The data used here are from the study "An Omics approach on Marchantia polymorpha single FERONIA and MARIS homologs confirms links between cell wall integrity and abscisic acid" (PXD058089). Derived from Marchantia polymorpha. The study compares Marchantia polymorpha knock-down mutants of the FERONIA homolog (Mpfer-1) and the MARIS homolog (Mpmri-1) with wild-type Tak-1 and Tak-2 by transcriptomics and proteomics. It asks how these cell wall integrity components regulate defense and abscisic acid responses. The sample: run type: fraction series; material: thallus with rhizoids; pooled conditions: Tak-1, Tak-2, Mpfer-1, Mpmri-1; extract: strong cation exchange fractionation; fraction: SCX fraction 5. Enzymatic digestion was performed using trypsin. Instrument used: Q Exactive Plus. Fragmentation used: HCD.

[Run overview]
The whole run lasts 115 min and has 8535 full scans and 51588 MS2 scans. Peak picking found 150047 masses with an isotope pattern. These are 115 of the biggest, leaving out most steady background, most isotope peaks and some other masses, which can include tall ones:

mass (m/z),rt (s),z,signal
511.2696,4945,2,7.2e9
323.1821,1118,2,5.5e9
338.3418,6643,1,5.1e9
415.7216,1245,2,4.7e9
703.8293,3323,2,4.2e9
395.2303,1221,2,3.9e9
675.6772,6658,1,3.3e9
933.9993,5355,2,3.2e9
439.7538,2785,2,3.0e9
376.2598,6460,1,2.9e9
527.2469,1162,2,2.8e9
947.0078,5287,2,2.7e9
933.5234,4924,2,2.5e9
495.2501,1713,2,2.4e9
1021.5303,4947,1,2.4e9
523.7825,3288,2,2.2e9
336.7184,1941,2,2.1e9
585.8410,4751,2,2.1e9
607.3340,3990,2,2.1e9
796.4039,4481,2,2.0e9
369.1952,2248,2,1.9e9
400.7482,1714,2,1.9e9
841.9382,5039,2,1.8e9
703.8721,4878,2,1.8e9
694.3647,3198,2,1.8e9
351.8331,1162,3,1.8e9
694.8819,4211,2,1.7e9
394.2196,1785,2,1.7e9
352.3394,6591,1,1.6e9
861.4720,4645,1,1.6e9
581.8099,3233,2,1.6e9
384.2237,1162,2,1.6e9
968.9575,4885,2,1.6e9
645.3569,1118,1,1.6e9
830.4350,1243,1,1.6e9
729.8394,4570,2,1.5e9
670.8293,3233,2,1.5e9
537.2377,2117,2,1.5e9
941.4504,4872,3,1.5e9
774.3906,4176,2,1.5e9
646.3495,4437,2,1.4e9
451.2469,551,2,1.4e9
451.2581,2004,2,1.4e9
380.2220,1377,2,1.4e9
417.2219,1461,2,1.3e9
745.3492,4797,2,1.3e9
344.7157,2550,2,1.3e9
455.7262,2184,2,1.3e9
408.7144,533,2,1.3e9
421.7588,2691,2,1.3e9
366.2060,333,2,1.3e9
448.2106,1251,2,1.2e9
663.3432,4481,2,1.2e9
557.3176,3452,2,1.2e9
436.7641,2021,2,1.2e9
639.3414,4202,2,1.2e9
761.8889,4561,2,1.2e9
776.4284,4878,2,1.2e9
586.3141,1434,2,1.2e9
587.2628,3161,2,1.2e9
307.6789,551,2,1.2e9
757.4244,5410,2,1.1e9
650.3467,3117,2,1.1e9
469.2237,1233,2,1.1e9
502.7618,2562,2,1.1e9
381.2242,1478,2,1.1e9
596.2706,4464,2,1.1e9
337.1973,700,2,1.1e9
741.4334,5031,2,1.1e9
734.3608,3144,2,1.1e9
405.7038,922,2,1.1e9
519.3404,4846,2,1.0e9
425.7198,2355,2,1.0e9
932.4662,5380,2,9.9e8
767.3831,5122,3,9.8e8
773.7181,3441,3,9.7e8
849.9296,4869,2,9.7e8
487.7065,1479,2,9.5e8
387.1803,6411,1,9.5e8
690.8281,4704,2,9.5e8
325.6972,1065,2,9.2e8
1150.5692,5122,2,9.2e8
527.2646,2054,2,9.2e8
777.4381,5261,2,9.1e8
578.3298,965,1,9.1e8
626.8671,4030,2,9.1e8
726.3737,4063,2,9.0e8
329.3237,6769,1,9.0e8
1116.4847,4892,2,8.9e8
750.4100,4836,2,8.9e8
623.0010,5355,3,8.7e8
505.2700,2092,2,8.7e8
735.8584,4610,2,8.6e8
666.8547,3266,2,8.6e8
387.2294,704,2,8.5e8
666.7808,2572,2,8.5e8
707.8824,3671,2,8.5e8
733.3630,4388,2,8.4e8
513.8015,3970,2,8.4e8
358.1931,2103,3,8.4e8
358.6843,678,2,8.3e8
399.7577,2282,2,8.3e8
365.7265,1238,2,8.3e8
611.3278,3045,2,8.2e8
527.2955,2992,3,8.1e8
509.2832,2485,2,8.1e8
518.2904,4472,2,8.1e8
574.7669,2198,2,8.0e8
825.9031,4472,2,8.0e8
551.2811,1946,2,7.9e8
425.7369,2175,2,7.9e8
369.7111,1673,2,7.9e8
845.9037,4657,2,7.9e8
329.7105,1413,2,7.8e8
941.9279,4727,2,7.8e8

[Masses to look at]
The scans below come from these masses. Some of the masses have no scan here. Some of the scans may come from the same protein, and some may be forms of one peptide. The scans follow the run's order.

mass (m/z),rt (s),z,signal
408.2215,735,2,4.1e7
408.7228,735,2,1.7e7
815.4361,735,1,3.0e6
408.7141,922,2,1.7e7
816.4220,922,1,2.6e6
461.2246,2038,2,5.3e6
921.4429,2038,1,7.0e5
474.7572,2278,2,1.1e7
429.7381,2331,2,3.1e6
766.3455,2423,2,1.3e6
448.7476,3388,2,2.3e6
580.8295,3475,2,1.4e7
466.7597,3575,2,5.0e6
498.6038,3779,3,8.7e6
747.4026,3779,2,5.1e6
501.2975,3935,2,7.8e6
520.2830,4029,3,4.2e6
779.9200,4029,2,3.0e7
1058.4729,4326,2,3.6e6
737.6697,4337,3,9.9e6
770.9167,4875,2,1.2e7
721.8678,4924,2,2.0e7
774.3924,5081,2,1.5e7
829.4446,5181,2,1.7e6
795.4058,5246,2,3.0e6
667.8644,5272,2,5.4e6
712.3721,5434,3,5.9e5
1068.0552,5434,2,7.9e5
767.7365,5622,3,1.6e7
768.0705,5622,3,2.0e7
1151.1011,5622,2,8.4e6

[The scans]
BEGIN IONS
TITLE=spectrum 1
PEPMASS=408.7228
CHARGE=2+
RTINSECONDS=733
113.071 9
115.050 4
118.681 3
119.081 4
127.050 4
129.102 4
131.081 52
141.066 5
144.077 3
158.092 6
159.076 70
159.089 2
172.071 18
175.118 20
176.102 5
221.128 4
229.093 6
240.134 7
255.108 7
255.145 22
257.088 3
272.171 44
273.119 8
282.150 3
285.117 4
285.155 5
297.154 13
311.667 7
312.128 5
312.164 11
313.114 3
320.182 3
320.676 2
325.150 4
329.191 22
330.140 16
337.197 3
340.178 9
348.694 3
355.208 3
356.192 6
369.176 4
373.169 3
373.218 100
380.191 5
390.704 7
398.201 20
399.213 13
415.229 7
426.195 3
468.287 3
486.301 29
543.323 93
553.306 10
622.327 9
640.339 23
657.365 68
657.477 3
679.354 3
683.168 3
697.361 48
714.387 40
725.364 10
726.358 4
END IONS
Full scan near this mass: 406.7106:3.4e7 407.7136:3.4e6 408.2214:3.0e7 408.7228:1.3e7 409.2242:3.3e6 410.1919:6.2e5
Peak annotations:
175.12  y1
272.17  y2
373.22  y3
486.30  y4
543.32  y5
657.37  y6
714.39  y7
159.08  b2
273.12  b3
330.14  b4
158.09  y1-NH3
255.15  y2-NH3
355.21  y3-H2O
356.19  y3-NH3
468.29  y4-H2O
640.34  y6-NH3
320.18  y6-H2O^2
320.68  y6-NH3^2
697.36  y7-NH3
348.69  y7-H2O^2
141.07  b2-H2O
255.11  b3-H2O
312.13  b4-H2O
313.11  b4-NH3
426.20  b5-NH3
131.08  a2
399.21  prec-H2O^2
144.08  int GN-CO
172.07  int GN
229.09  int GNG
285.16  int NGI
Proposed peptide: TGNGITPR isolated at M+1
Posterior probability: 0.99
Lower-ranked matches: nothing close
Protein: peptidylprolyl isomerase (AXG93_2752s2110, A0A176VTS5)

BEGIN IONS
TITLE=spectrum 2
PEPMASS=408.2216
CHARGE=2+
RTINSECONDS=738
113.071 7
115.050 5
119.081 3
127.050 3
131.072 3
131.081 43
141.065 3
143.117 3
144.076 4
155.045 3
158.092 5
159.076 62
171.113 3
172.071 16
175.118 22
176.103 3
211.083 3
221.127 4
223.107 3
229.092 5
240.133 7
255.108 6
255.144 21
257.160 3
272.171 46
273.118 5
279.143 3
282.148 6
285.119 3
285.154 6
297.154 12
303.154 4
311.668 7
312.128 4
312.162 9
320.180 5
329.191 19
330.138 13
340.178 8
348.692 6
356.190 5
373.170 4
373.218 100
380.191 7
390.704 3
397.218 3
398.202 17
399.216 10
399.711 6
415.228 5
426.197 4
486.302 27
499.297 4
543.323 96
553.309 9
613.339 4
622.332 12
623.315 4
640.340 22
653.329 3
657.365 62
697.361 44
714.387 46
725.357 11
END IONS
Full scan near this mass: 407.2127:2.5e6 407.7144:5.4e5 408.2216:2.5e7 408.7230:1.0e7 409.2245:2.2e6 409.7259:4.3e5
Peak annotations:
175.12  y1
272.17  y2
373.22  y3
486.30  y4
543.32  y5
657.37  y6
714.39  y7
159.08  b2
273.12  b3
330.14  b4
158.09  y1-NH3
255.14  y2-NH3
356.19  y3-NH3
640.34  y6-NH3
320.18  y6-H2O^2
697.36  y7-NH3
348.69  y7-H2O^2
141.07  b2-H2O
255.11  b3-H2O
312.13  b4-H2O
426.20  b5-NH3
623.32  b7-H2O
131.08  a2
399.22  prec-H2O^2
399.71  prec-NH3^2
143.12  int GI-CO
144.08  int GN-CO
171.11  int GI
172.07  int GN
229.09  int GNG
285.15  int NGI
Proposed peptide: TGNGITPR
Posterior probability: 0.99
Lower-ranked matches: nothing close
Protein: peptidylprolyl isomerase (AXG93_2752s2110, A0A176VTS5)

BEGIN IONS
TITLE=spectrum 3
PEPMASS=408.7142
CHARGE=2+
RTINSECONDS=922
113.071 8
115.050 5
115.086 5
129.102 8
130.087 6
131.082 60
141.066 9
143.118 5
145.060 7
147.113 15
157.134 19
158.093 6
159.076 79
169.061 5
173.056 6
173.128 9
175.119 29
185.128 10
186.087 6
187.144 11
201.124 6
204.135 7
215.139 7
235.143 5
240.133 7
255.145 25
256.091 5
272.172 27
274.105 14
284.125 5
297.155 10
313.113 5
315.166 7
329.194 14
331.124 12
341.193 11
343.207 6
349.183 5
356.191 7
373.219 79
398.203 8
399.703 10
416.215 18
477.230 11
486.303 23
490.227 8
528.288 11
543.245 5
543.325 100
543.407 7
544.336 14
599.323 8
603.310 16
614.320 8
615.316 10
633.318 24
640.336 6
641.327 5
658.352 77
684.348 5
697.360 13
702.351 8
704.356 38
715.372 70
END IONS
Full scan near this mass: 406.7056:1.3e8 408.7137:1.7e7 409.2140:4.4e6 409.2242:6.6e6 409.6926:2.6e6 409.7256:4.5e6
Against scan 2, the neutral mass is about 0.99 Da heavier. Recurring here: that scan's b2, y1, y2, y3, y4 and y5. Moved by the same mass: that scan's b3 to 274.11, b4 to 331.12, y6 to 658.35, y7 to 715.37.
Peak annotations:
175.12  y1
272.17  y2
373.22  y3
486.30  y4
543.33  y5
658.35  y6
715.37  y7
159.08  b2
274.11  b3
331.12  b4
158.09  y1-NH3
255.15  y2-NH3
356.19  y3-NH3
235.14  y4-NH3^2
640.34  y6-H2O
641.33  y6-NH3
697.36  y7-H2O
349.18  y7-H2O^2
141.07  b2-H2O
256.09  b3-H2O
313.11  b4-H2O
131.08  a2
145.06  int GN(deam)-CO
173.06  int GN(deam)
187.14  int IT-CO
215.14  int IT
Proposed peptide: TGN(deam)GITPR
Posterior probability: 0.99
Lower-ranked matches: nothing close
Protein: peptidylprolyl isomerase (AXG93_2752s2110, A0A176VTS5)

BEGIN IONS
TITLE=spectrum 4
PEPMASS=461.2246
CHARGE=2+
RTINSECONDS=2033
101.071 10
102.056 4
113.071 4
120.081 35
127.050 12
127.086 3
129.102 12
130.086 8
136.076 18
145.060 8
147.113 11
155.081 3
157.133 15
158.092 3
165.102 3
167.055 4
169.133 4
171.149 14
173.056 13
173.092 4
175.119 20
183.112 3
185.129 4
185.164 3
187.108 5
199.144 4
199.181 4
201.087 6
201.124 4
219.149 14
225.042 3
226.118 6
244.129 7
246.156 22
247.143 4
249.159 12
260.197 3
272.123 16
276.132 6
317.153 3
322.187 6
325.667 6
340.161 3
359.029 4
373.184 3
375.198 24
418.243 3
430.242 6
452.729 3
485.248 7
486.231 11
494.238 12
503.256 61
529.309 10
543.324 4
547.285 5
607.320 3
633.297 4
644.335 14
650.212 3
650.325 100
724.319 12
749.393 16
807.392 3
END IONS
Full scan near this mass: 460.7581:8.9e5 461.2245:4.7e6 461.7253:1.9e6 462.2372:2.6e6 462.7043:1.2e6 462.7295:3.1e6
Peak annotations:
175.12  y1
246.16  y2
375.20  y3
503.26  y4
650.33  y5
325.67  y5^2
749.39  y6
173.06  b2
272.12  b3
158.09  y1-NH3
485.25  y4-H2O
486.23  y4-NH3
633.30  y5-NH3
317.15  y5-NH3^2
145.06  a2
244.13  a3
173.09  int EA-CO
201.09  int EA
219.15  int VF-CO
247.14  int VF
276.13  int FQ
101.07  imm Q
102.06  imm E
120.08  imm F
Proposed peptide: GDVFQEAR
Posterior probability: 0.99
Lower-ranked matches: nothing close
Protein: Aminoacyl-transfer RNA synthetases class-II family profile domain-containing protein (AXG93_1913s1870, A0A176WL36)

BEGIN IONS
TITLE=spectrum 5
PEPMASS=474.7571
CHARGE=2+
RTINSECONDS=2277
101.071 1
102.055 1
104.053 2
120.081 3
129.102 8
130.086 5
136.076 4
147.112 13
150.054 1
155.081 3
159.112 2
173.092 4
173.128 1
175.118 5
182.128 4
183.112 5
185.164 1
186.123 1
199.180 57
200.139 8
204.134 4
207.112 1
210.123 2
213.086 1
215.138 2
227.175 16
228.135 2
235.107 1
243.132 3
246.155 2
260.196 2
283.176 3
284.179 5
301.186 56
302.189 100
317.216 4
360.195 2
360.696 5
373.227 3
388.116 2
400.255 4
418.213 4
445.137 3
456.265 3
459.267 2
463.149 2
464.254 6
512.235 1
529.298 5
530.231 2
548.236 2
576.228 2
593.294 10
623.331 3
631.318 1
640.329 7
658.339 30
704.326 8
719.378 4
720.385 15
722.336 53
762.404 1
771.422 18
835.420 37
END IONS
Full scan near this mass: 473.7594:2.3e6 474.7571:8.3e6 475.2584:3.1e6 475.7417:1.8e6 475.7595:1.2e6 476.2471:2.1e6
Peak annotations:
147.11  y1
260.20  y2
317.22  y3
464.25  y4
593.29  y5
722.34  y6
835.42  y7
418.21  y7^2
227.18  b2
129.10  y1-H2O
130.09  y1-NH3
400.26  y4-CH4SO
529.30  y5-CH4SO
658.34  y6-CH4SO
704.33  y6-H2O
771.42  y7-CH4SO
199.18  a2
463.15  int EEM(ox)G
102.06  imm E
104.05  imm M
Proposed peptide: ILEEM(ox)GLK
Posterior probability: 0.99
Lower-ranked matches: nothing close
Protein: glutamate--tRNA ligase (AXG93_3217s1490, A0A176VXX8)

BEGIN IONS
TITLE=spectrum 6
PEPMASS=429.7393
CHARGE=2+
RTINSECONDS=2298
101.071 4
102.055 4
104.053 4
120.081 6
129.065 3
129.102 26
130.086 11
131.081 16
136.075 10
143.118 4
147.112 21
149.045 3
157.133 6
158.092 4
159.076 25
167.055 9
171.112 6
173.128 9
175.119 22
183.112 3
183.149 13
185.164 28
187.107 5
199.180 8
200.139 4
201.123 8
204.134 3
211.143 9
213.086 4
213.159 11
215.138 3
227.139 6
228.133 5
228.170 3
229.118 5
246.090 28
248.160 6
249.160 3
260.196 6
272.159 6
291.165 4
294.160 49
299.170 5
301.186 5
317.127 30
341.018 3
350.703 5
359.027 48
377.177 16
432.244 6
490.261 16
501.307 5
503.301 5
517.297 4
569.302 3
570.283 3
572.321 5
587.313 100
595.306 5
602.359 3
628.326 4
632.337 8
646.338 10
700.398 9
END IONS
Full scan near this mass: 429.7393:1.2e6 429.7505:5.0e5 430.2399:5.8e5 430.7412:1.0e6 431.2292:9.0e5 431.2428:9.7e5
Peak annotations:
175.12  y1
377.18  y3
490.26  y4
587.31  y5
294.16  y5^2
700.40  y6
350.70  y6^2
159.08  b2
272.16  b3
158.09  y1-NH3
569.30  y5-H2O
570.28  y5-NH3
131.08  a2
Proposed peptide: SALPLSDR
Posterior probability: 0.99
Lower-ranked matches: nothing close
Protein: Aminoacyl-transfer RNA synthetases class-II family profile domain-containing protein (AXG93_1913s1870, A0A176WL36)

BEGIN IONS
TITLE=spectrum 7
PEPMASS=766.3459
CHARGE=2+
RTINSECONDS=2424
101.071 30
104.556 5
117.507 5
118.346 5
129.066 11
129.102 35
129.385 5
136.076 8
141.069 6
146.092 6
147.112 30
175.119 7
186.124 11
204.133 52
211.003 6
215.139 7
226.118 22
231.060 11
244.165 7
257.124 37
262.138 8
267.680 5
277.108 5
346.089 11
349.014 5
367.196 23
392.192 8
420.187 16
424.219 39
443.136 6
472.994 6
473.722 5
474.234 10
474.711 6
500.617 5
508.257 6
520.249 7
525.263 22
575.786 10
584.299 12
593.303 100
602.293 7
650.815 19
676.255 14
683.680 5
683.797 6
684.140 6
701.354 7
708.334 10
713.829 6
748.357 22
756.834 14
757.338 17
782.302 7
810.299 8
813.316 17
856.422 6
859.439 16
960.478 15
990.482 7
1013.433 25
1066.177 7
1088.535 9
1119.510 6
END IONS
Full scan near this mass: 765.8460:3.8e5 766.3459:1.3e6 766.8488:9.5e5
Peak annotations:
147.11  y1
204.13  y2
367.20  y3
424.22  y4
525.26  y5
676.26  y6
813.32  y7
1013.43  y9
129.07  b2
257.12  b3
420.19  b4
856.42  b8
129.10  y1-H2O
186.12  y2-H2O
602.29  b6-H2O
701.35  b7-H2O
101.07  a2
392.19  a4
757.34  prec-H2O^2
136.08  imm Y
Proposed peptide: AGQYVTVHC(triox)TGYGK
Posterior probability: 0.90
Lower-ranked matches: nothing close
Protein: peptidylprolyl isomerase (AXG93_2752s2110, A0A176VTS5)

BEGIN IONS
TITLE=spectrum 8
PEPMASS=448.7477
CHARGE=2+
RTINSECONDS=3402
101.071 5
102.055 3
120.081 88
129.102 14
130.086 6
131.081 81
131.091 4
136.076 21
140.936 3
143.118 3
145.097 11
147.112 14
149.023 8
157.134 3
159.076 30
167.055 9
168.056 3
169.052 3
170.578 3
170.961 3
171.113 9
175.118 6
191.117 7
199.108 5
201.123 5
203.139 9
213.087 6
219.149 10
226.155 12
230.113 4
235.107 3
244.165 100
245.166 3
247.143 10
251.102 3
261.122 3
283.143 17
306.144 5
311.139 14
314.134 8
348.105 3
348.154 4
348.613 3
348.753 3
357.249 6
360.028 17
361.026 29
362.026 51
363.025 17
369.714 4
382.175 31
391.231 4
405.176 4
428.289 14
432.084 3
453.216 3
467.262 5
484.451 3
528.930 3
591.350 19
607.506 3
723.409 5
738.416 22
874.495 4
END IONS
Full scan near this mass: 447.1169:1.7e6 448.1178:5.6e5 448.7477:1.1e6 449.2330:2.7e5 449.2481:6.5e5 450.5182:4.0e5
Peak annotations:
147.11  y1
244.17  y2
357.25  y3
428.29  y4
591.35  y5
738.42  y6
369.71  y6^2
159.08  b2
306.14  b3
129.10  y1-H2O
130.09  y1-NH3
226.16  y2-H2O
131.08  a2
235.11  int YA
283.14  int FY-CO
311.14  int FY
382.18  int AFY
453.22  int AFYA
120.08  imm F
136.08  imm Y
Proposed peptide: SAFYAIPK
Posterior probability: 0.99
Lower-ranked matches: nothing close
Protein: SnoaL-like domain-containing protein (AXG93_2265s1130, A0A176WCV1)

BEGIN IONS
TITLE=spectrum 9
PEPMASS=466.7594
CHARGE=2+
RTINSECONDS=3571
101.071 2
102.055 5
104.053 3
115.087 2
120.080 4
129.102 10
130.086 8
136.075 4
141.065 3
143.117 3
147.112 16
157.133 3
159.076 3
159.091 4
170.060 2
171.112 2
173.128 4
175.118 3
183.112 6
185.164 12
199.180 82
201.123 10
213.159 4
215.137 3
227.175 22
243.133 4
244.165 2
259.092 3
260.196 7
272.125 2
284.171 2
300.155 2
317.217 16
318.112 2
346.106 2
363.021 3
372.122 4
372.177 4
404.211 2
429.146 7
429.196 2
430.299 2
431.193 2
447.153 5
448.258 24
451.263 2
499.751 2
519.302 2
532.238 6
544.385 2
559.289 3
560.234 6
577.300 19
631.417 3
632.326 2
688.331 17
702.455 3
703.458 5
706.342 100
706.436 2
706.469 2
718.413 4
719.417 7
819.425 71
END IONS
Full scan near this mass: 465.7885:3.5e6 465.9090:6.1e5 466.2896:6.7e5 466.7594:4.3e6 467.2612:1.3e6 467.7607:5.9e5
Relative to scan 5, this peptide measures about 16.00 Da lighter. The peaks in common include that scan's b2, y1, y2 and y3. Moved by the same mass: that scan's y4 to 448.26, y5 to 577.30, y6 to 706.34, y7 to 819.43.
Peak annotations:
147.11  y1
260.20  y2
317.22  y3
448.26  y4
577.30  y5
706.34  y6
819.43  y7
227.18  b2
129.10  y1-H2O
130.09  y1-NH3
559.29  y5-H2O
688.33  y6-H2O
199.18  a2
143.12  int GL-CO
171.11  int GL
215.14  int LE-CO
243.13  int LE
259.09  int EE
318.11  int EMG
372.18  int LEE
431.19  int EMGL
447.15  int EEMG
102.06  imm E
104.05  imm M
Proposed peptide: ILEEMGLK
Posterior probability: 0.99
Lower-ranked matches: nothing close
Protein: glutamate--tRNA ligase (AXG93_3217s1490, A0A176VXX8)

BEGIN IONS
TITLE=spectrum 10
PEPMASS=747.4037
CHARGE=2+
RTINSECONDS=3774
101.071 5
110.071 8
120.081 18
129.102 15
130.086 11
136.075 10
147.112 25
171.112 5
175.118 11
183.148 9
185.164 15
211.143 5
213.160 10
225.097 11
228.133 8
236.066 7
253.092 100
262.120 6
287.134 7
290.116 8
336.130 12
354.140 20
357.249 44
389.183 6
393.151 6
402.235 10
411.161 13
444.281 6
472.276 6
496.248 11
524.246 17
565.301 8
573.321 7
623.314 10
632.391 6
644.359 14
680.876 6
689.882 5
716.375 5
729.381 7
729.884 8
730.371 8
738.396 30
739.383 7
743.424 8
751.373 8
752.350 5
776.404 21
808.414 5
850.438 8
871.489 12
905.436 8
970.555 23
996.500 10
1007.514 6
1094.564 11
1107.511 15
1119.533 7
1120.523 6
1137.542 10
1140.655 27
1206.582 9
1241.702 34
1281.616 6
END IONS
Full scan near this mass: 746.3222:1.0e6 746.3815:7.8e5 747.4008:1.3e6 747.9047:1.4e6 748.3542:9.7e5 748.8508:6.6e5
Peak annotations:
147.11  y1
357.25  y3
472.28  y4
573.32  y5
644.36  y6
743.42  y7
871.49  y8
970.56  y9
1140.66  y11
1241.70  y12
689.88  y13^2
253.09  b2
354.14  b3
411.16  b4
524.25  b5
623.31  b6
751.37  b7
850.44  b8
1137.54  b11
129.10  y1-H2O
130.09  y1-NH3
680.88  y13-H2O^2
336.13  b3-H2O
393.15  b4-H2O
1119.53  b11-H2O
1120.52  b11-NH3
225.10  a2
496.25  a5
738.40  prec-H2O^2
171.11  int GI
183.15  int PI-CO
185.16  int IV-CO
211.14  int PI
213.16  int IV
228.13  int VQ
101.07  imm Q
110.07  imm H
Proposed peptide: DHTGIVQVATDPIK
Posterior probability: 0.99
Lower-ranked matches: nothing close
Protein: Aminoacyl-transfer RNA synthetases class-II family profile domain-containing protein (AXG93_1913s1870, A0A176WL36)

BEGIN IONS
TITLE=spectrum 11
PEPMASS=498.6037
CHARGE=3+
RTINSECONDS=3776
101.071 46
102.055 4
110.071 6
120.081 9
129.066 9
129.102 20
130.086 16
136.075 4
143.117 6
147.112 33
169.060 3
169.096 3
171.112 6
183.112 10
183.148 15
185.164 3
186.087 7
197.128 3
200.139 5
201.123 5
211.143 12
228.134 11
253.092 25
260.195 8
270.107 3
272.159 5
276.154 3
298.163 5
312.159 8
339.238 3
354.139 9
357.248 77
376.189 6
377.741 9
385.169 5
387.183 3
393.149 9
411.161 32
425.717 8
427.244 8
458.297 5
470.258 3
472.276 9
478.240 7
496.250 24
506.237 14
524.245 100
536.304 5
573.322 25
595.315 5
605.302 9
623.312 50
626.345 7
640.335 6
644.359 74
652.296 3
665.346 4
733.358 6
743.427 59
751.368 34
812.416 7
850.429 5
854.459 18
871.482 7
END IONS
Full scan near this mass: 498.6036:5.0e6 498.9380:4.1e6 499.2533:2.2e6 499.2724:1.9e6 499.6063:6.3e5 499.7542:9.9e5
Same neutral mass as scan 10, at another charge and at about the same time. Recurring here: that scan's b7, y1, y3, y4, y5, y6, y7 and y8.
Peak annotations:
147.11  y1
260.20  y2
357.25  y3
472.28  y4
573.32  y5
644.36  y6
743.43  y7
871.48  y8
253.09  b2
354.14  b3
411.16  b4
524.25  b5
623.31  b6
312.16  b6^2
751.37  b7
376.19  b7^2
129.10  y1-H2O
130.09  y1-NH3
339.24  y3-H2O
626.35  y6-H2O
854.46  y8-NH3
427.24  y8-H2O^2
393.15  b4-H2O
506.24  b5-H2O
605.30  b6-H2O
733.36  b7-H2O
665.35  b13-H2O^2
496.25  a5
595.32  a6
143.12  int GI-CO
171.11  int GI
183.15  int PI-CO
200.14  int VQ-CO
211.14  int PI
228.13  int VQ
272.16  int TGI
385.17  int ATDP
387.18  int VATD
101.07  imm Q
110.07  imm H
Proposed peptide: DHTGIVQVATDPIK
Posterior probability: 0.99
Lower-ranked matches: nothing close
Protein: Aminoacyl-transfer RNA synthetases class-II family profile domain-containing protein (AXG93_1913s1870, A0A176WL36)

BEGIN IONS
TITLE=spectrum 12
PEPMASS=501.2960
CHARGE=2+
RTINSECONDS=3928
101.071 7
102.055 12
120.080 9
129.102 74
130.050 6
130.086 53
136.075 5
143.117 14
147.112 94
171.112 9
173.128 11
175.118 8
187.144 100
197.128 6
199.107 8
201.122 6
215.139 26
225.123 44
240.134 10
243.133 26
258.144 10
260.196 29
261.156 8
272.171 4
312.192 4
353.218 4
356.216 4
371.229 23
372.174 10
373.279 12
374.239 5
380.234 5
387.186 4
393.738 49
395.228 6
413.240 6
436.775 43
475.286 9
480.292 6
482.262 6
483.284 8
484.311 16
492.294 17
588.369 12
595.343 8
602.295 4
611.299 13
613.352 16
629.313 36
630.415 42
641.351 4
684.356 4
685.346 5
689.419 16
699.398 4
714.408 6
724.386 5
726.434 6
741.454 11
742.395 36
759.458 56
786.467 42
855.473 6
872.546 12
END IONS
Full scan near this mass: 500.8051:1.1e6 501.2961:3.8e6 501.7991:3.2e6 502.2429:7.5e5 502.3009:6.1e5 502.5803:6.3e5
Peak annotations:
147.11  y1
260.20  y2
373.28  y3
630.42  y5
759.46  y6
380.23  y6^2
872.55  y7
436.78  y7^2
130.05  b1
243.13  b2
372.17  b3
629.31  b5
742.40  b6
855.47  b7
129.10  y1-H2O
130.09  y1-NH3
484.31  y4-H2O
741.45  y6-H2O
371.23  y6-H2O^2
225.12  b2-H2O
482.26  b4-H2O
611.30  b5-H2O
724.39  b6-H2O
102.06  a1
215.14  a2
492.29  prec-H2O^2
240.13  int EK-H2O
258.14  int EK
356.22  int EIL
387.19  int EKE
Proposed peptide: (ac)-SLEKEILK
Posterior probability: 0.99
Lower-ranked matches: nothing close
Protein: peptidylprolyl isomerase (AXG93_2752s2110, A0A176VTS5)
Probably mixed in: TLPTLTLNK (2+, m/z 500.81): y2 261.16, b3 312.19, y3 374.24, b4 413.24, y4 475.29, y5 588.37, y6 689.42, y7 786.47

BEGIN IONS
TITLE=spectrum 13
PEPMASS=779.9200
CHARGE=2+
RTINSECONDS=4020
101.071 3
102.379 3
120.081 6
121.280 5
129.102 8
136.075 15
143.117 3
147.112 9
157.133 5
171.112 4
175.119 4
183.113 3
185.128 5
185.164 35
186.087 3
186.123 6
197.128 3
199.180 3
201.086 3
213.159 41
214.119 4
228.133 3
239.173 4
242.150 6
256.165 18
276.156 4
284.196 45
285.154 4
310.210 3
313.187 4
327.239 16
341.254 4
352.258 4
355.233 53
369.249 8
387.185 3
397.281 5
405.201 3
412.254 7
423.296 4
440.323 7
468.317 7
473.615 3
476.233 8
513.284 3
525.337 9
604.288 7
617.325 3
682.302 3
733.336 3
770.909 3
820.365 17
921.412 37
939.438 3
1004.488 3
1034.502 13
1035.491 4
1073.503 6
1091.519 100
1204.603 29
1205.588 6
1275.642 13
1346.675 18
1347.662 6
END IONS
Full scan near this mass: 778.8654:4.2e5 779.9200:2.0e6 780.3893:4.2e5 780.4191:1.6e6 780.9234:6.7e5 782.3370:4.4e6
Peak annotations:
147.11  y1
276.16  y2
405.20  y3
476.23  y4
604.29  y5
733.34  y6
820.37  y7
921.41  y8
1034.50  y9
1091.52  y10
1204.60  y11
1275.64  y12
1346.68  y13
213.16  b2
284.20  b3
355.23  b4
468.32  b5
525.34  b6
129.10  y1-H2O
387.19  y3-H2O
1073.50  y10-H2O
185.16  a2
327.24  a4
440.32  a5
770.91  prec-H2O^2
143.12  int IG-CO
157.13  int LA-CO
171.11  int IG
185.13  int LA
201.09  int AE
242.15  int AIG
256.17  int LAA
313.19  int AAIG
369.25  int LAAI
101.07  imm Q
Proposed peptide: VLAAIGLTSEQAEEK
Posterior probability: 0.99
Lower-ranked matches: nothing close
Protein: Aminoacyl-transfer RNA synthetases class-II family profile domain-containing protein (AXG93_1913s1870, A0A176WL36)

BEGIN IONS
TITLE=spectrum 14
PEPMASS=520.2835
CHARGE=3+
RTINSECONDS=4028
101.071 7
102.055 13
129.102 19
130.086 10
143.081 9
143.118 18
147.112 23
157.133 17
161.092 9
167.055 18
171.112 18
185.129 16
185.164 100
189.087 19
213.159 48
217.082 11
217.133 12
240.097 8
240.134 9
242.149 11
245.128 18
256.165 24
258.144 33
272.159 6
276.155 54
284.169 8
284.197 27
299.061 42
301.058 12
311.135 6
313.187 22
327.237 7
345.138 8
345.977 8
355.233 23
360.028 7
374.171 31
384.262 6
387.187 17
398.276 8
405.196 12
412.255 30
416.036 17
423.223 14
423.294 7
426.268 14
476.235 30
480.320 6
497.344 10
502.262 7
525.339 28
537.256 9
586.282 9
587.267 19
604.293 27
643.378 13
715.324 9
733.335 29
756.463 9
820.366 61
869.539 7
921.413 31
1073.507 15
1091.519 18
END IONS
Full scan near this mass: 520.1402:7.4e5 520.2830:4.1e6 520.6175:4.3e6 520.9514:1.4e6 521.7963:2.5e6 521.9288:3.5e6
The same neutral mass as scan 13, at another charge and at about the same time. The peaks in common include scan 13's y2, y3, y4, y5, y6, y7, y8 and y10.
Peak annotations:
147.11  y1
276.16  y2
405.20  y3
476.24  y4
604.29  y5
733.34  y6
820.37  y7
921.41  y8
1091.52  y10
213.16  b2
284.20  b3
355.23  b4
525.34  b6
129.10  y1-H2O
130.09  y1-NH3
258.14  y2-H2O
387.19  y3-H2O
586.28  y5-H2O
587.27  y5-NH3
715.32  y6-H2O
1073.51  y10-H2O
537.26  y10-H2O^2
185.16  a2
327.24  a4
497.34  a6
143.08  int AA
143.12  int IG-CO
157.13  int LA-CO
161.09  int TS-CO
171.11  int IG
185.13  int LA
189.09  int TS
217.08  int SE
242.15  int AIG
256.17  int LAA
272.16  int GLT
313.19  int AAIG
345.14  int SEQ
101.07  imm Q
102.06  imm E
Proposed peptide: VLAAIGLTSEQAEEK
Posterior probability: 0.99
Lower-ranked matches: nothing close
Protein: Aminoacyl-transfer RNA synthetases class-II family profile domain-containing protein (AXG93_1913s1870, A0A176WL36)

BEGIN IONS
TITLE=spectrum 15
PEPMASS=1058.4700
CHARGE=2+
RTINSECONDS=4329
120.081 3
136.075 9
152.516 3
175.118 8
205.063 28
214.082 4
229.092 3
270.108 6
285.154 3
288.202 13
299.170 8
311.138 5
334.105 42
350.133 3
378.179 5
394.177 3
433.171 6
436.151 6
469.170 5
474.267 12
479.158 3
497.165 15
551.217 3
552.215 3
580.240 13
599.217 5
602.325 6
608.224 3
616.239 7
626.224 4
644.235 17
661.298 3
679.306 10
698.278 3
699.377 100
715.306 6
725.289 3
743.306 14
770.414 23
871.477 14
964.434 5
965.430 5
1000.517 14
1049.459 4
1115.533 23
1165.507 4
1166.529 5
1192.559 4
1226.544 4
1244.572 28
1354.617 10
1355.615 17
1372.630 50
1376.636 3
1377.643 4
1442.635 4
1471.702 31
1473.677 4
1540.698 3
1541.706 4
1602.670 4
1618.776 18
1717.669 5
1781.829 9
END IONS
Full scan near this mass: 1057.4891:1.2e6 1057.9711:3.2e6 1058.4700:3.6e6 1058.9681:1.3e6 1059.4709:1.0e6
Peak annotations:
175.12  y1
288.20  y2
474.27  y4
602.33  y6
699.38  y7
770.41  y8
1115.53  y11
1244.57  y12
1372.63  y13
1471.70  y14
1618.78  y15
1781.83  y16
205.06  b2
334.11  b3
497.17  b4
644.24  b5
743.31  b6
1354.62  y13-H2O
1355.62  y13-NH3
270.11  b3-CH4SO
433.17  b4-CH4SO
479.16  b4-H2O
580.24  b5-CH4SO
626.22  b5-H2O
679.31  b6-CH4SO
725.29  b6-H2O
616.24  a5
715.31  a6
1049.46  prec-NH3^2
311.14  int YF
350.13  int GEY
120.08  imm F
136.08  imm Y
Proposed peptide: M(ox)GEYFVQEDETAPGAGEIR isolated at M+1
Posterior probability: 0.99
Lower-ranked matches: nothing close
Protein: SnoaL-like domain-containing protein (AXG93_2265s1130, A0A176WCV1)

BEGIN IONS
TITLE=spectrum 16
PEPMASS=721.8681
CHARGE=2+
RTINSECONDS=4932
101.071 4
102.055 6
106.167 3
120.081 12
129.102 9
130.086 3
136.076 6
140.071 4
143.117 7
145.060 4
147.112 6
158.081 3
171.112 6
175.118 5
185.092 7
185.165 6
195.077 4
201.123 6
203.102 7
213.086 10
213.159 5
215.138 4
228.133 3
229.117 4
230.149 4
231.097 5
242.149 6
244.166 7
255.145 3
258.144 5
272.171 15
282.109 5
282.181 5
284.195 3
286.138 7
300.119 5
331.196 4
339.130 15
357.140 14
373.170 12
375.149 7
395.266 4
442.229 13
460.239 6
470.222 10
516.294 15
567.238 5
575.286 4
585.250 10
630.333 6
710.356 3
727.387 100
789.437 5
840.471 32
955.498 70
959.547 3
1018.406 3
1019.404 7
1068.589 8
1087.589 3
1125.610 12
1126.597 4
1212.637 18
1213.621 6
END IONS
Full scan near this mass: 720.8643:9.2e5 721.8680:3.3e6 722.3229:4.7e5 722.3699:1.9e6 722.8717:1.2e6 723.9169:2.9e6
Peak annotations:
175.12  y1
272.17  y2
516.29  y4
630.33  y5
727.39  y6
840.47  y7
955.50  y8
1068.59  y9
1125.61  y10
1212.64  y11
231.10  b2
375.15  b4
255.15  y2-NH3
710.36  y6-NH3
213.09  b2-H2O
300.12  b3-H2O
357.14  b4-H2O
470.22  b5-H2O
585.25  b6-H2O
102.06  a1
203.10  a2
143.12  int GI-CO
145.06  int SG
171.11  int GI
201.12  int ID-CO
229.12  int ID
258.14  int SGI
286.14  int GID
373.17  int SGID
120.08  imm F
Proposed peptide: ETSGIDLPNPFPR
Posterior probability: 0.99
Lower-ranked matches: nothing close
Protein: Aminoacyl-transfer RNA synthetases class-II family profile domain-containing protein (AXG93_1913s1870, A0A176WL36)

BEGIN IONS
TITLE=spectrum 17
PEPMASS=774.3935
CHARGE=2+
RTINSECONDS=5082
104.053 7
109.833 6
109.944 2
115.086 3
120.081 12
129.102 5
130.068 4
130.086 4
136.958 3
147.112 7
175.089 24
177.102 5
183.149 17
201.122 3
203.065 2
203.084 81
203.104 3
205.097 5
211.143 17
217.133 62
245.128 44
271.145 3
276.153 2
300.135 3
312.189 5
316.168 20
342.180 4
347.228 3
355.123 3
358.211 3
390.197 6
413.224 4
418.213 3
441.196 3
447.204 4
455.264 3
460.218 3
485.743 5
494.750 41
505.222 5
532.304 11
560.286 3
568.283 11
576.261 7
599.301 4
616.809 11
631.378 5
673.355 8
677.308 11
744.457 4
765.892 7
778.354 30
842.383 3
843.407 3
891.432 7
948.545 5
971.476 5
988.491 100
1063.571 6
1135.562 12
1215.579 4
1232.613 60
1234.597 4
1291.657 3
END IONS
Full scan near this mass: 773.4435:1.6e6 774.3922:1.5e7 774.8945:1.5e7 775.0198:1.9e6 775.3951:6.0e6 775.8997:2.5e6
Peak annotations:
147.11  y1
276.15  y2
390.20  y3
505.22  y4
576.26  y5
677.31  y6
778.35  y7
891.43  y8
988.49  y9
494.75  y9^2
1135.56  y10
568.28  y10^2
1232.61  y11
616.81  y11^2
673.36  y12^2
203.08  b2
316.17  b3
413.22  b4
560.29  b5
129.10  y1-H2O
130.09  y1-NH3
485.74  y9-H2O^2
1215.58  y11-NH3
175.09  a2
183.15  int LP-CO
203.10  int TT
211.14  int LP
217.13  int PF-CO
245.13  int PF
312.19  int PIT
342.18  int PFP
358.21  int LPF
455.26  int LPFP
599.30  int PITTAD
104.05  imm M
120.08  imm F
Proposed peptide: MALPFPITTADNEK
Posterior probability: 0.99
Lower-ranked matches: nothing close
Protein: Aminoacyl-transfer RNA synthetases class-II family profile domain-containing protein (AXG93_1913s1870, A0A176WL36)
Probably mixed in: QEDIDGFLVGGASLK (2+, m/z 774.90): y3 347.23, y6 532.30, y7 631.38, y8 744.46, y10 948.55, y11 1063.57

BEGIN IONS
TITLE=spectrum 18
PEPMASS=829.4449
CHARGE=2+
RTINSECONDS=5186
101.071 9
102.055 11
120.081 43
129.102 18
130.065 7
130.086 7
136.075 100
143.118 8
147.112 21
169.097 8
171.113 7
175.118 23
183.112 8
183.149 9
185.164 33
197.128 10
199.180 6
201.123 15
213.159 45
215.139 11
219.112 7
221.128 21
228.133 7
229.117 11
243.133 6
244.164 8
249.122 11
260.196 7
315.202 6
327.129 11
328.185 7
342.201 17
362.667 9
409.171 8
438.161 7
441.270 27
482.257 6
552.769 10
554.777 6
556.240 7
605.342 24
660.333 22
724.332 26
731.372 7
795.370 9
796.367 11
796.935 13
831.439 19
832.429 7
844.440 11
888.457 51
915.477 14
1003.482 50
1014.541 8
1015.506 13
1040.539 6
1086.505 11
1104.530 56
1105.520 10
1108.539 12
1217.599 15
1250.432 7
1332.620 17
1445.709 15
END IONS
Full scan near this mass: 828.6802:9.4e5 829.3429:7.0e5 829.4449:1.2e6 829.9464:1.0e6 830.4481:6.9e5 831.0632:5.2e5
Peak annotations:
175.12  y1
605.34  y5
831.44  y7
888.46  y8
1003.48  y9
1104.53  y10
552.77  y10^2
1217.60  y11
1445.71  y13
213.16  b2
441.27  b4
185.16  a2
197.13  int LT-H2O
201.12  int LD-CO
215.14  int LT
229.12  int LD
342.20  int LLD
102.06  imm E
120.08  imm F
Proposed peptide: VLLDLTN(deam)GPEPSFVR
Posterior probability: 0.99
Lower-ranked matches: nothing close
Protein: glutamate--tRNA ligase (AXG93_3217s1490, A0A176VXX8)

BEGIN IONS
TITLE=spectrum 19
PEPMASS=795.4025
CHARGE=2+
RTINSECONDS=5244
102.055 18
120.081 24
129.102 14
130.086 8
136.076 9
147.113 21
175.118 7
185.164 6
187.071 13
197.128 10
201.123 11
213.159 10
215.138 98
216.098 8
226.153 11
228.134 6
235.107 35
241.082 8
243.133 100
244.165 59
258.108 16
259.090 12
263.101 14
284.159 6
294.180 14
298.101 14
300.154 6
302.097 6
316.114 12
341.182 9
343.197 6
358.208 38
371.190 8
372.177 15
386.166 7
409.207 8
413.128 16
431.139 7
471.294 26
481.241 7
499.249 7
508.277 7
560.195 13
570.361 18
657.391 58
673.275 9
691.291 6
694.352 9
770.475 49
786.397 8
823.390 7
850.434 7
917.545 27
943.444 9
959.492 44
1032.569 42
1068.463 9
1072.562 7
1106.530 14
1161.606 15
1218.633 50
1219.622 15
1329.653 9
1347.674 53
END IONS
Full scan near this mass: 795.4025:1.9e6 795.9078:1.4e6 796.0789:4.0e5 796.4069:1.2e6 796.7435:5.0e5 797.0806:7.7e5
Peak annotations:
147.11  y1
244.17  y2
358.21  y3
471.29  y4
570.36  y5
657.39  y6
770.48  y7
917.55  y8
1032.57  y9
1161.61  y10
1218.63  y11
1347.67  y12
243.13  b2
372.18  b3
129.10  y1-H2O
130.09  y1-NH3
226.15  y2-H2O
341.18  y3-NH3
508.28  y9-NH3^2
1329.65  y12-H2O
215.14  a2
786.40  prec-H2O^2
185.16  int VL-CO
187.07  int EG
201.12  int LS
213.16  int VL
228.13  int LN
235.11  int DF-CO
241.08  int EE-H2O
259.09  int EE
263.10  int DF
298.10  int EEG-H2O
302.10  int GED
316.11  int EEG
431.14  int EGED
102.06  imm E
120.08  imm F
Proposed peptide: LEEGEDFLSVLNPK
Posterior probability: 0.90
Lower-ranked matches: nothing close
Protein: glutamate--tRNA ligase (AXG93_3217s1490, A0A176VXX8)

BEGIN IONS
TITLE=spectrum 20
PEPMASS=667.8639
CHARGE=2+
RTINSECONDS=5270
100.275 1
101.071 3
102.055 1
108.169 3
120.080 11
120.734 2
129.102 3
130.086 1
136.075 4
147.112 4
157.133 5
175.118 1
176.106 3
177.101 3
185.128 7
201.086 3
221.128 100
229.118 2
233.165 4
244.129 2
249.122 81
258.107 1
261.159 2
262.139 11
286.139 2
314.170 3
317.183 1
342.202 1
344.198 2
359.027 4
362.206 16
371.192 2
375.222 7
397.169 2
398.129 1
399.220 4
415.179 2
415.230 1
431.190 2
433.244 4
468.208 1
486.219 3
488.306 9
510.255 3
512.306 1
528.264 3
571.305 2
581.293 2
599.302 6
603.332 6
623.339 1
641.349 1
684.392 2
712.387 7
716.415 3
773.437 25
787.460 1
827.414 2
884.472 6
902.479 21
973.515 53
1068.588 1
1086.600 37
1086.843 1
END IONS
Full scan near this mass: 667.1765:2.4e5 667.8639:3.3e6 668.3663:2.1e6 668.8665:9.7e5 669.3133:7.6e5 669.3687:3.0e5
Peak annotations:
147.11  y1
262.14  y2
375.22  y3
488.31  y4
603.33  y5
716.42  y6
773.44  y7
902.48  y8
973.52  y9
1086.60  y10
249.12  b2
362.21  b3
433.24  b4
129.10  y1-H2O
130.09  y1-NH3
244.13  y2-H2O
884.47  y8-H2O
1068.59  y10-H2O
344.20  b3-H2O
415.23  b4-H2O
221.13  a2
157.13  int IA-CO
185.13  int IA
201.09  int AE
229.12  int LD
233.17  int FI-CO
258.11  int AEG
261.16  int FI
286.14  int GLD
314.17  int IAE
342.20  int LDL
371.19  int IAEG
399.22  int GLDL
415.18  int EGLD
102.06  imm E
120.08  imm F
Proposed peptide: TFIAEGLDLIDK
Posterior probability: 0.99
Lower-ranked matches: nothing close
Protein: Aminoacyl-transfer RNA synthetases class-II family profile domain-containing protein (AXG93_1913s1870, A0A176WL36)

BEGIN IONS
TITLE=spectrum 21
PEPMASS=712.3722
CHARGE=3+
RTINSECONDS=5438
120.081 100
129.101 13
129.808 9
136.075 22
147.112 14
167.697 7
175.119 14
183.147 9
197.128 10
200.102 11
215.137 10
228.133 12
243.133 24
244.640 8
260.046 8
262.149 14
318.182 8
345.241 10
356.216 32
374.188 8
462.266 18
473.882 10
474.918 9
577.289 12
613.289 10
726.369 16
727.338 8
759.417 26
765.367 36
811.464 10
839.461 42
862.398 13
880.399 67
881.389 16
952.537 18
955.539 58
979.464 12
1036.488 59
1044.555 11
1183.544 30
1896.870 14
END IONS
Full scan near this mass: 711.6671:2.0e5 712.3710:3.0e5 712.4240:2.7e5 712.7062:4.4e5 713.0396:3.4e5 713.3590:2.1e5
Peak annotations:
175.12  y1
262.15  y2
462.27  y4
577.29  y5
765.37  y7
880.40  y8
979.46  y9
1036.49  y10
1183.54  y11
613.29  b7
726.37  b8
839.46  b9
952.54  b10
374.19  y7-H2O^2
862.40  y8-H2O
811.46  a9
200.10  int AQ
318.18  int LFG
120.08  imm F
Proposed peptide: LGAQAGDLILFGVDSTDTVSR
Posterior probability: 0.99
Lower-ranked matches: nothing close
Protein: Aminoacyl-transfer RNA synthetases class-II family profile domain-containing protein (AXG93_1913s1870, A0A176WL36)

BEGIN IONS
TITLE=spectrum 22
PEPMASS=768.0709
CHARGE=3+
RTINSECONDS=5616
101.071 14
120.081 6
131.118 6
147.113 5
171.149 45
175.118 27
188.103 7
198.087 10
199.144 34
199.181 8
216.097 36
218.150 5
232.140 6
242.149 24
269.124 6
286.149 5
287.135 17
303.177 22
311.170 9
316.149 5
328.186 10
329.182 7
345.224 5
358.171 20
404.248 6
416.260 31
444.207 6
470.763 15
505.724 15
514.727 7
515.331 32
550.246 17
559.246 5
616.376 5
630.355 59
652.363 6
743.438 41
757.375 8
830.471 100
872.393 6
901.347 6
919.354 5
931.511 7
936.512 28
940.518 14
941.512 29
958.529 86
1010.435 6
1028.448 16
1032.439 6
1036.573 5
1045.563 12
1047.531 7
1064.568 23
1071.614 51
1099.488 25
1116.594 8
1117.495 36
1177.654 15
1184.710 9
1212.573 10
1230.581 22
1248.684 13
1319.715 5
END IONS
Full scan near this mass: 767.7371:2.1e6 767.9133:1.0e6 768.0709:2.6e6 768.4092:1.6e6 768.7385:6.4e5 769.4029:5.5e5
Peak annotations:
175.12  y1
303.18  y2
416.26  y3
515.33  y4
630.36  y5
743.44  y6
830.47  y7
958.53  y8
1071.61  y9
199.14  b2
328.19  b3
757.38  b8
872.39  b9
1117.50  b12
1230.58  b13
286.15  y2-NH3
940.52  y8-H2O
470.76  y8-H2O^2
1028.45  b11-H2O
1099.49  b12-H2O
1212.57  b13-H2O
171.15  a2
188.10  int QS-CO
198.09  int QS-H2O
216.10  int QS
242.15  int IQ
311.17  int IQS-H2O
316.15  int SLD
329.18  int IQS
444.21  int QSLD
101.07  imm Q
Proposed peptide: VVEGGSLDDSSAIIQSLDVLQR isolated at M+1
Posterior probability: 0.99
Lower-ranked matches: nothing close
Protein: Aminoacyl-transfer RNA synthetases class-II family profile domain-containing protein (AXG93_1913s1870, A0A176WL36)

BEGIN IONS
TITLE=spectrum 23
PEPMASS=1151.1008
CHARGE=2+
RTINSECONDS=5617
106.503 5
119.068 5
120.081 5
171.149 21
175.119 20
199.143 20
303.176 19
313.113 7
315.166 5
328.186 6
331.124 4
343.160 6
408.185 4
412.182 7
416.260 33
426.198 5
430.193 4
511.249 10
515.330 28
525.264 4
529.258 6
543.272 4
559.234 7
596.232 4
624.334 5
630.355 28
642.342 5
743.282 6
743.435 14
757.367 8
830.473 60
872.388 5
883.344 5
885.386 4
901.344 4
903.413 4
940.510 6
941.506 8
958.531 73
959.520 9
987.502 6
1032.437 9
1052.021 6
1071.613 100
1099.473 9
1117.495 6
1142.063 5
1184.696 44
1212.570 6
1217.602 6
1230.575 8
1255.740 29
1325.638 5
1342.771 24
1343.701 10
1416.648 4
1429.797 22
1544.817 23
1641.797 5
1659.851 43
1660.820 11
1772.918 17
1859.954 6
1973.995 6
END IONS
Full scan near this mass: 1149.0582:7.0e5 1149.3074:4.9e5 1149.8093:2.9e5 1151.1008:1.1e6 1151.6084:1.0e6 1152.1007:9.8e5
Peak annotations:
175.12  y1
303.18  y2
416.26  y3
515.33  y4
630.36  y5
743.44  y6
830.47  y7
958.53  y8
1071.61  y9
1184.70  y10
1255.74  y11
1342.77  y12
1429.80  y13
1544.82  y14
1659.85  y15
1772.92  y16
1859.95  y17
1974.00  y19
987.50  y19^2
1052.02  y20^2
199.14  b2
328.19  b3
529.26  b6
642.34  b7
757.37  b8
872.39  b9
1117.50  b12
1230.58  b13
940.51  y8-H2O
941.51  y8-NH3
511.25  b6-H2O
624.33  b7-H2O
1099.47  b12-H2O
1212.57  b13-H2O
1325.64  b14-H2O
171.15  a2
315.17  int GGSL
331.12  int EGGS
343.16  int VEGG
Proposed peptide: VVEGGSLDDSSAIIQSLDVLQR
Posterior probability: 0.99
Lower-ranked matches: nothing close
Protein: Aminoacyl-transfer RNA synthetases class-II family profile domain-containing protein (AXG93_1913s1870, A0A176WL36)

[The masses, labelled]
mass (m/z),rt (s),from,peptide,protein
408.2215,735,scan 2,TGNGITPR,peptidylprolyl isomerase (A0A176VTS5)
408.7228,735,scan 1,TGNGITPR isolated at M+1,peptidylprolyl isomerase (A0A176VTS5)
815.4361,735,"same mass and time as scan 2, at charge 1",TGNGITPR,peptidylprolyl isomerase (A0A176VTS5)
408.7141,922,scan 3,TGN(deam)GITPR,peptidylprolyl isomerase (A0A176VTS5)
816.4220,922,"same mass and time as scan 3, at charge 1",TGN(deam)GITPR,peptidylprolyl isomerase (A0A176VTS5)
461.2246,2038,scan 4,GDVFQEAR,Aminoacyl-transfer RNA synthetases class-II family profile domain-containing protein (A0A176WL36)
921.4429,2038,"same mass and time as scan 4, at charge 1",GDVFQEAR,Aminoacyl-transfer RNA synthetases class-II family profile domain-containing protein (A0A176WL36)
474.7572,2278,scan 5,ILEEM(ox)GLK,glutamate--tRNA ligase (A0A176VXX8)
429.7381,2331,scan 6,SALPLSDR,Aminoacyl-transfer RNA synthetases class-II family profile domain-containing protein (A0A176WL36)
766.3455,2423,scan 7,AGQYVTVHC(triox)TGYGK,peptidylprolyl isomerase (A0A176VTS5)
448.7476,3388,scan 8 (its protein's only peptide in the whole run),SAFYAIPK,SnoaL-like domain-containing protein (A0A176WCV1) (rests on one peptide)
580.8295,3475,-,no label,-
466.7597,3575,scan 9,ILEEMGLK,glutamate--tRNA ligase (A0A176VXX8)
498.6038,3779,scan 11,DHTGIVQVATDPIK,Aminoacyl-transfer RNA synthetases class-II family profile domain-containing protein (A0A176WL36)
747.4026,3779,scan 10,DHTGIVQVATDPIK,Aminoacyl-transfer RNA synthetases class-II family profile domain-containing protein (A0A176WL36)
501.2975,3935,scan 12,(ac)-SLEKEILK,peptidylprolyl isomerase (A0A176VTS5)
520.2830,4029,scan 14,VLAAIGLTSEQAEEK,Aminoacyl-transfer RNA synthetases class-II family profile domain-containing protein (A0A176WL36)
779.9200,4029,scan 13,VLAAIGLTSEQAEEK,Aminoacyl-transfer RNA synthetases class-II family profile domain-containing protein (A0A176WL36)
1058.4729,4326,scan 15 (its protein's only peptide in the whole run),M(ox)GEYFVQEDETAPGAGEIR isolated at M+1,SnoaL-like domain-containing protein (A0A176WCV1) (rests on one peptide)
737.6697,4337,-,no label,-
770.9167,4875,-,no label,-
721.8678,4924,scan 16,ETSGIDLPNPFPR,Aminoacyl-transfer RNA synthetases class-II family profile domain-containing protein (A0A176WL36)
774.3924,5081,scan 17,MALPFPITTADNEK,Aminoacyl-transfer RNA synthetases class-II family profile domain-containing protein (A0A176WL36)
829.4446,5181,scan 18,VLLDLTN(deam)GPEPSFVR,glutamate--tRNA ligase (A0A176VXX8)
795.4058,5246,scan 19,LEEGEDFLSVLNPK,glutamate--tRNA ligase (A0A176VXX8)
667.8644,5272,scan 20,TFIAEGLDLIDK,Aminoacyl-transfer RNA synthetases class-II family profile domain-containing protein (A0A176WL36)
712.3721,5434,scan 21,LGAQAGDLILFGVDSTDTVSR,Aminoacyl-transfer RNA synthetases class-II family profile domain-containing protein (A0A176WL36)
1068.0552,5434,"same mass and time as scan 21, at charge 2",LGAQAGDLILFGVDSTDTVSR,Aminoacyl-transfer RNA synthetases class-II family profile domain-containing protein (A0A176WL36)
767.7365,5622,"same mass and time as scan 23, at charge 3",VVEGGSLDDSSAIIQSLDVLQR,Aminoacyl-transfer RNA synthetases class-II family profile domain-containing protein (A0A176WL36)
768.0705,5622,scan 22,VVEGGSLDDSSAIIQSLDVLQR isolated at M+1,Aminoacyl-transfer RNA synthetases class-II family profile domain-containing protein (A0A176WL36)
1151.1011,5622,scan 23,VVEGGSLDDSSAIIQSLDVLQR,Aminoacyl-transfer RNA synthetases class-II family profile domain-containing protein (A0A176WL36)

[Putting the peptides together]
- Scans 1, 2, 3, 7 and 12: 3 peptides of peptidylprolyl isomerase (AXG93_2752s2110, A0A176VTS5). These scans cover residues 2-31 of its 317 residues.
- Scans 4, 6, 10, 11, 13, 14, 16, 17, 20, 21, 22 and 23: 9 peptides of Aminoacyl-transfer RNA synthetases class-II family profile domain-containing protein (AXG93_1913s1870, A0A176WL36). These scans cover residues 77-84, 128-141, 196-209, 355-367, 435-442, 454-475, 482-502, 509-520 and 594-608 of its 685 residues.
- Scans 5, 9, 18 and 19: 3 peptides of glutamate--tRNA ligase (AXG93_3217s1490, A0A176VXX8). These scans cover residues 425-432, 532-546 and 651-664 of its 727 residues.
- Scans 8 and 15: 2 peptides of SnoaL-like domain-containing protein (AXG93_2265s1130, A0A176WCV1). These scans cover residues 87-94 and 101-119 of its 200 residues.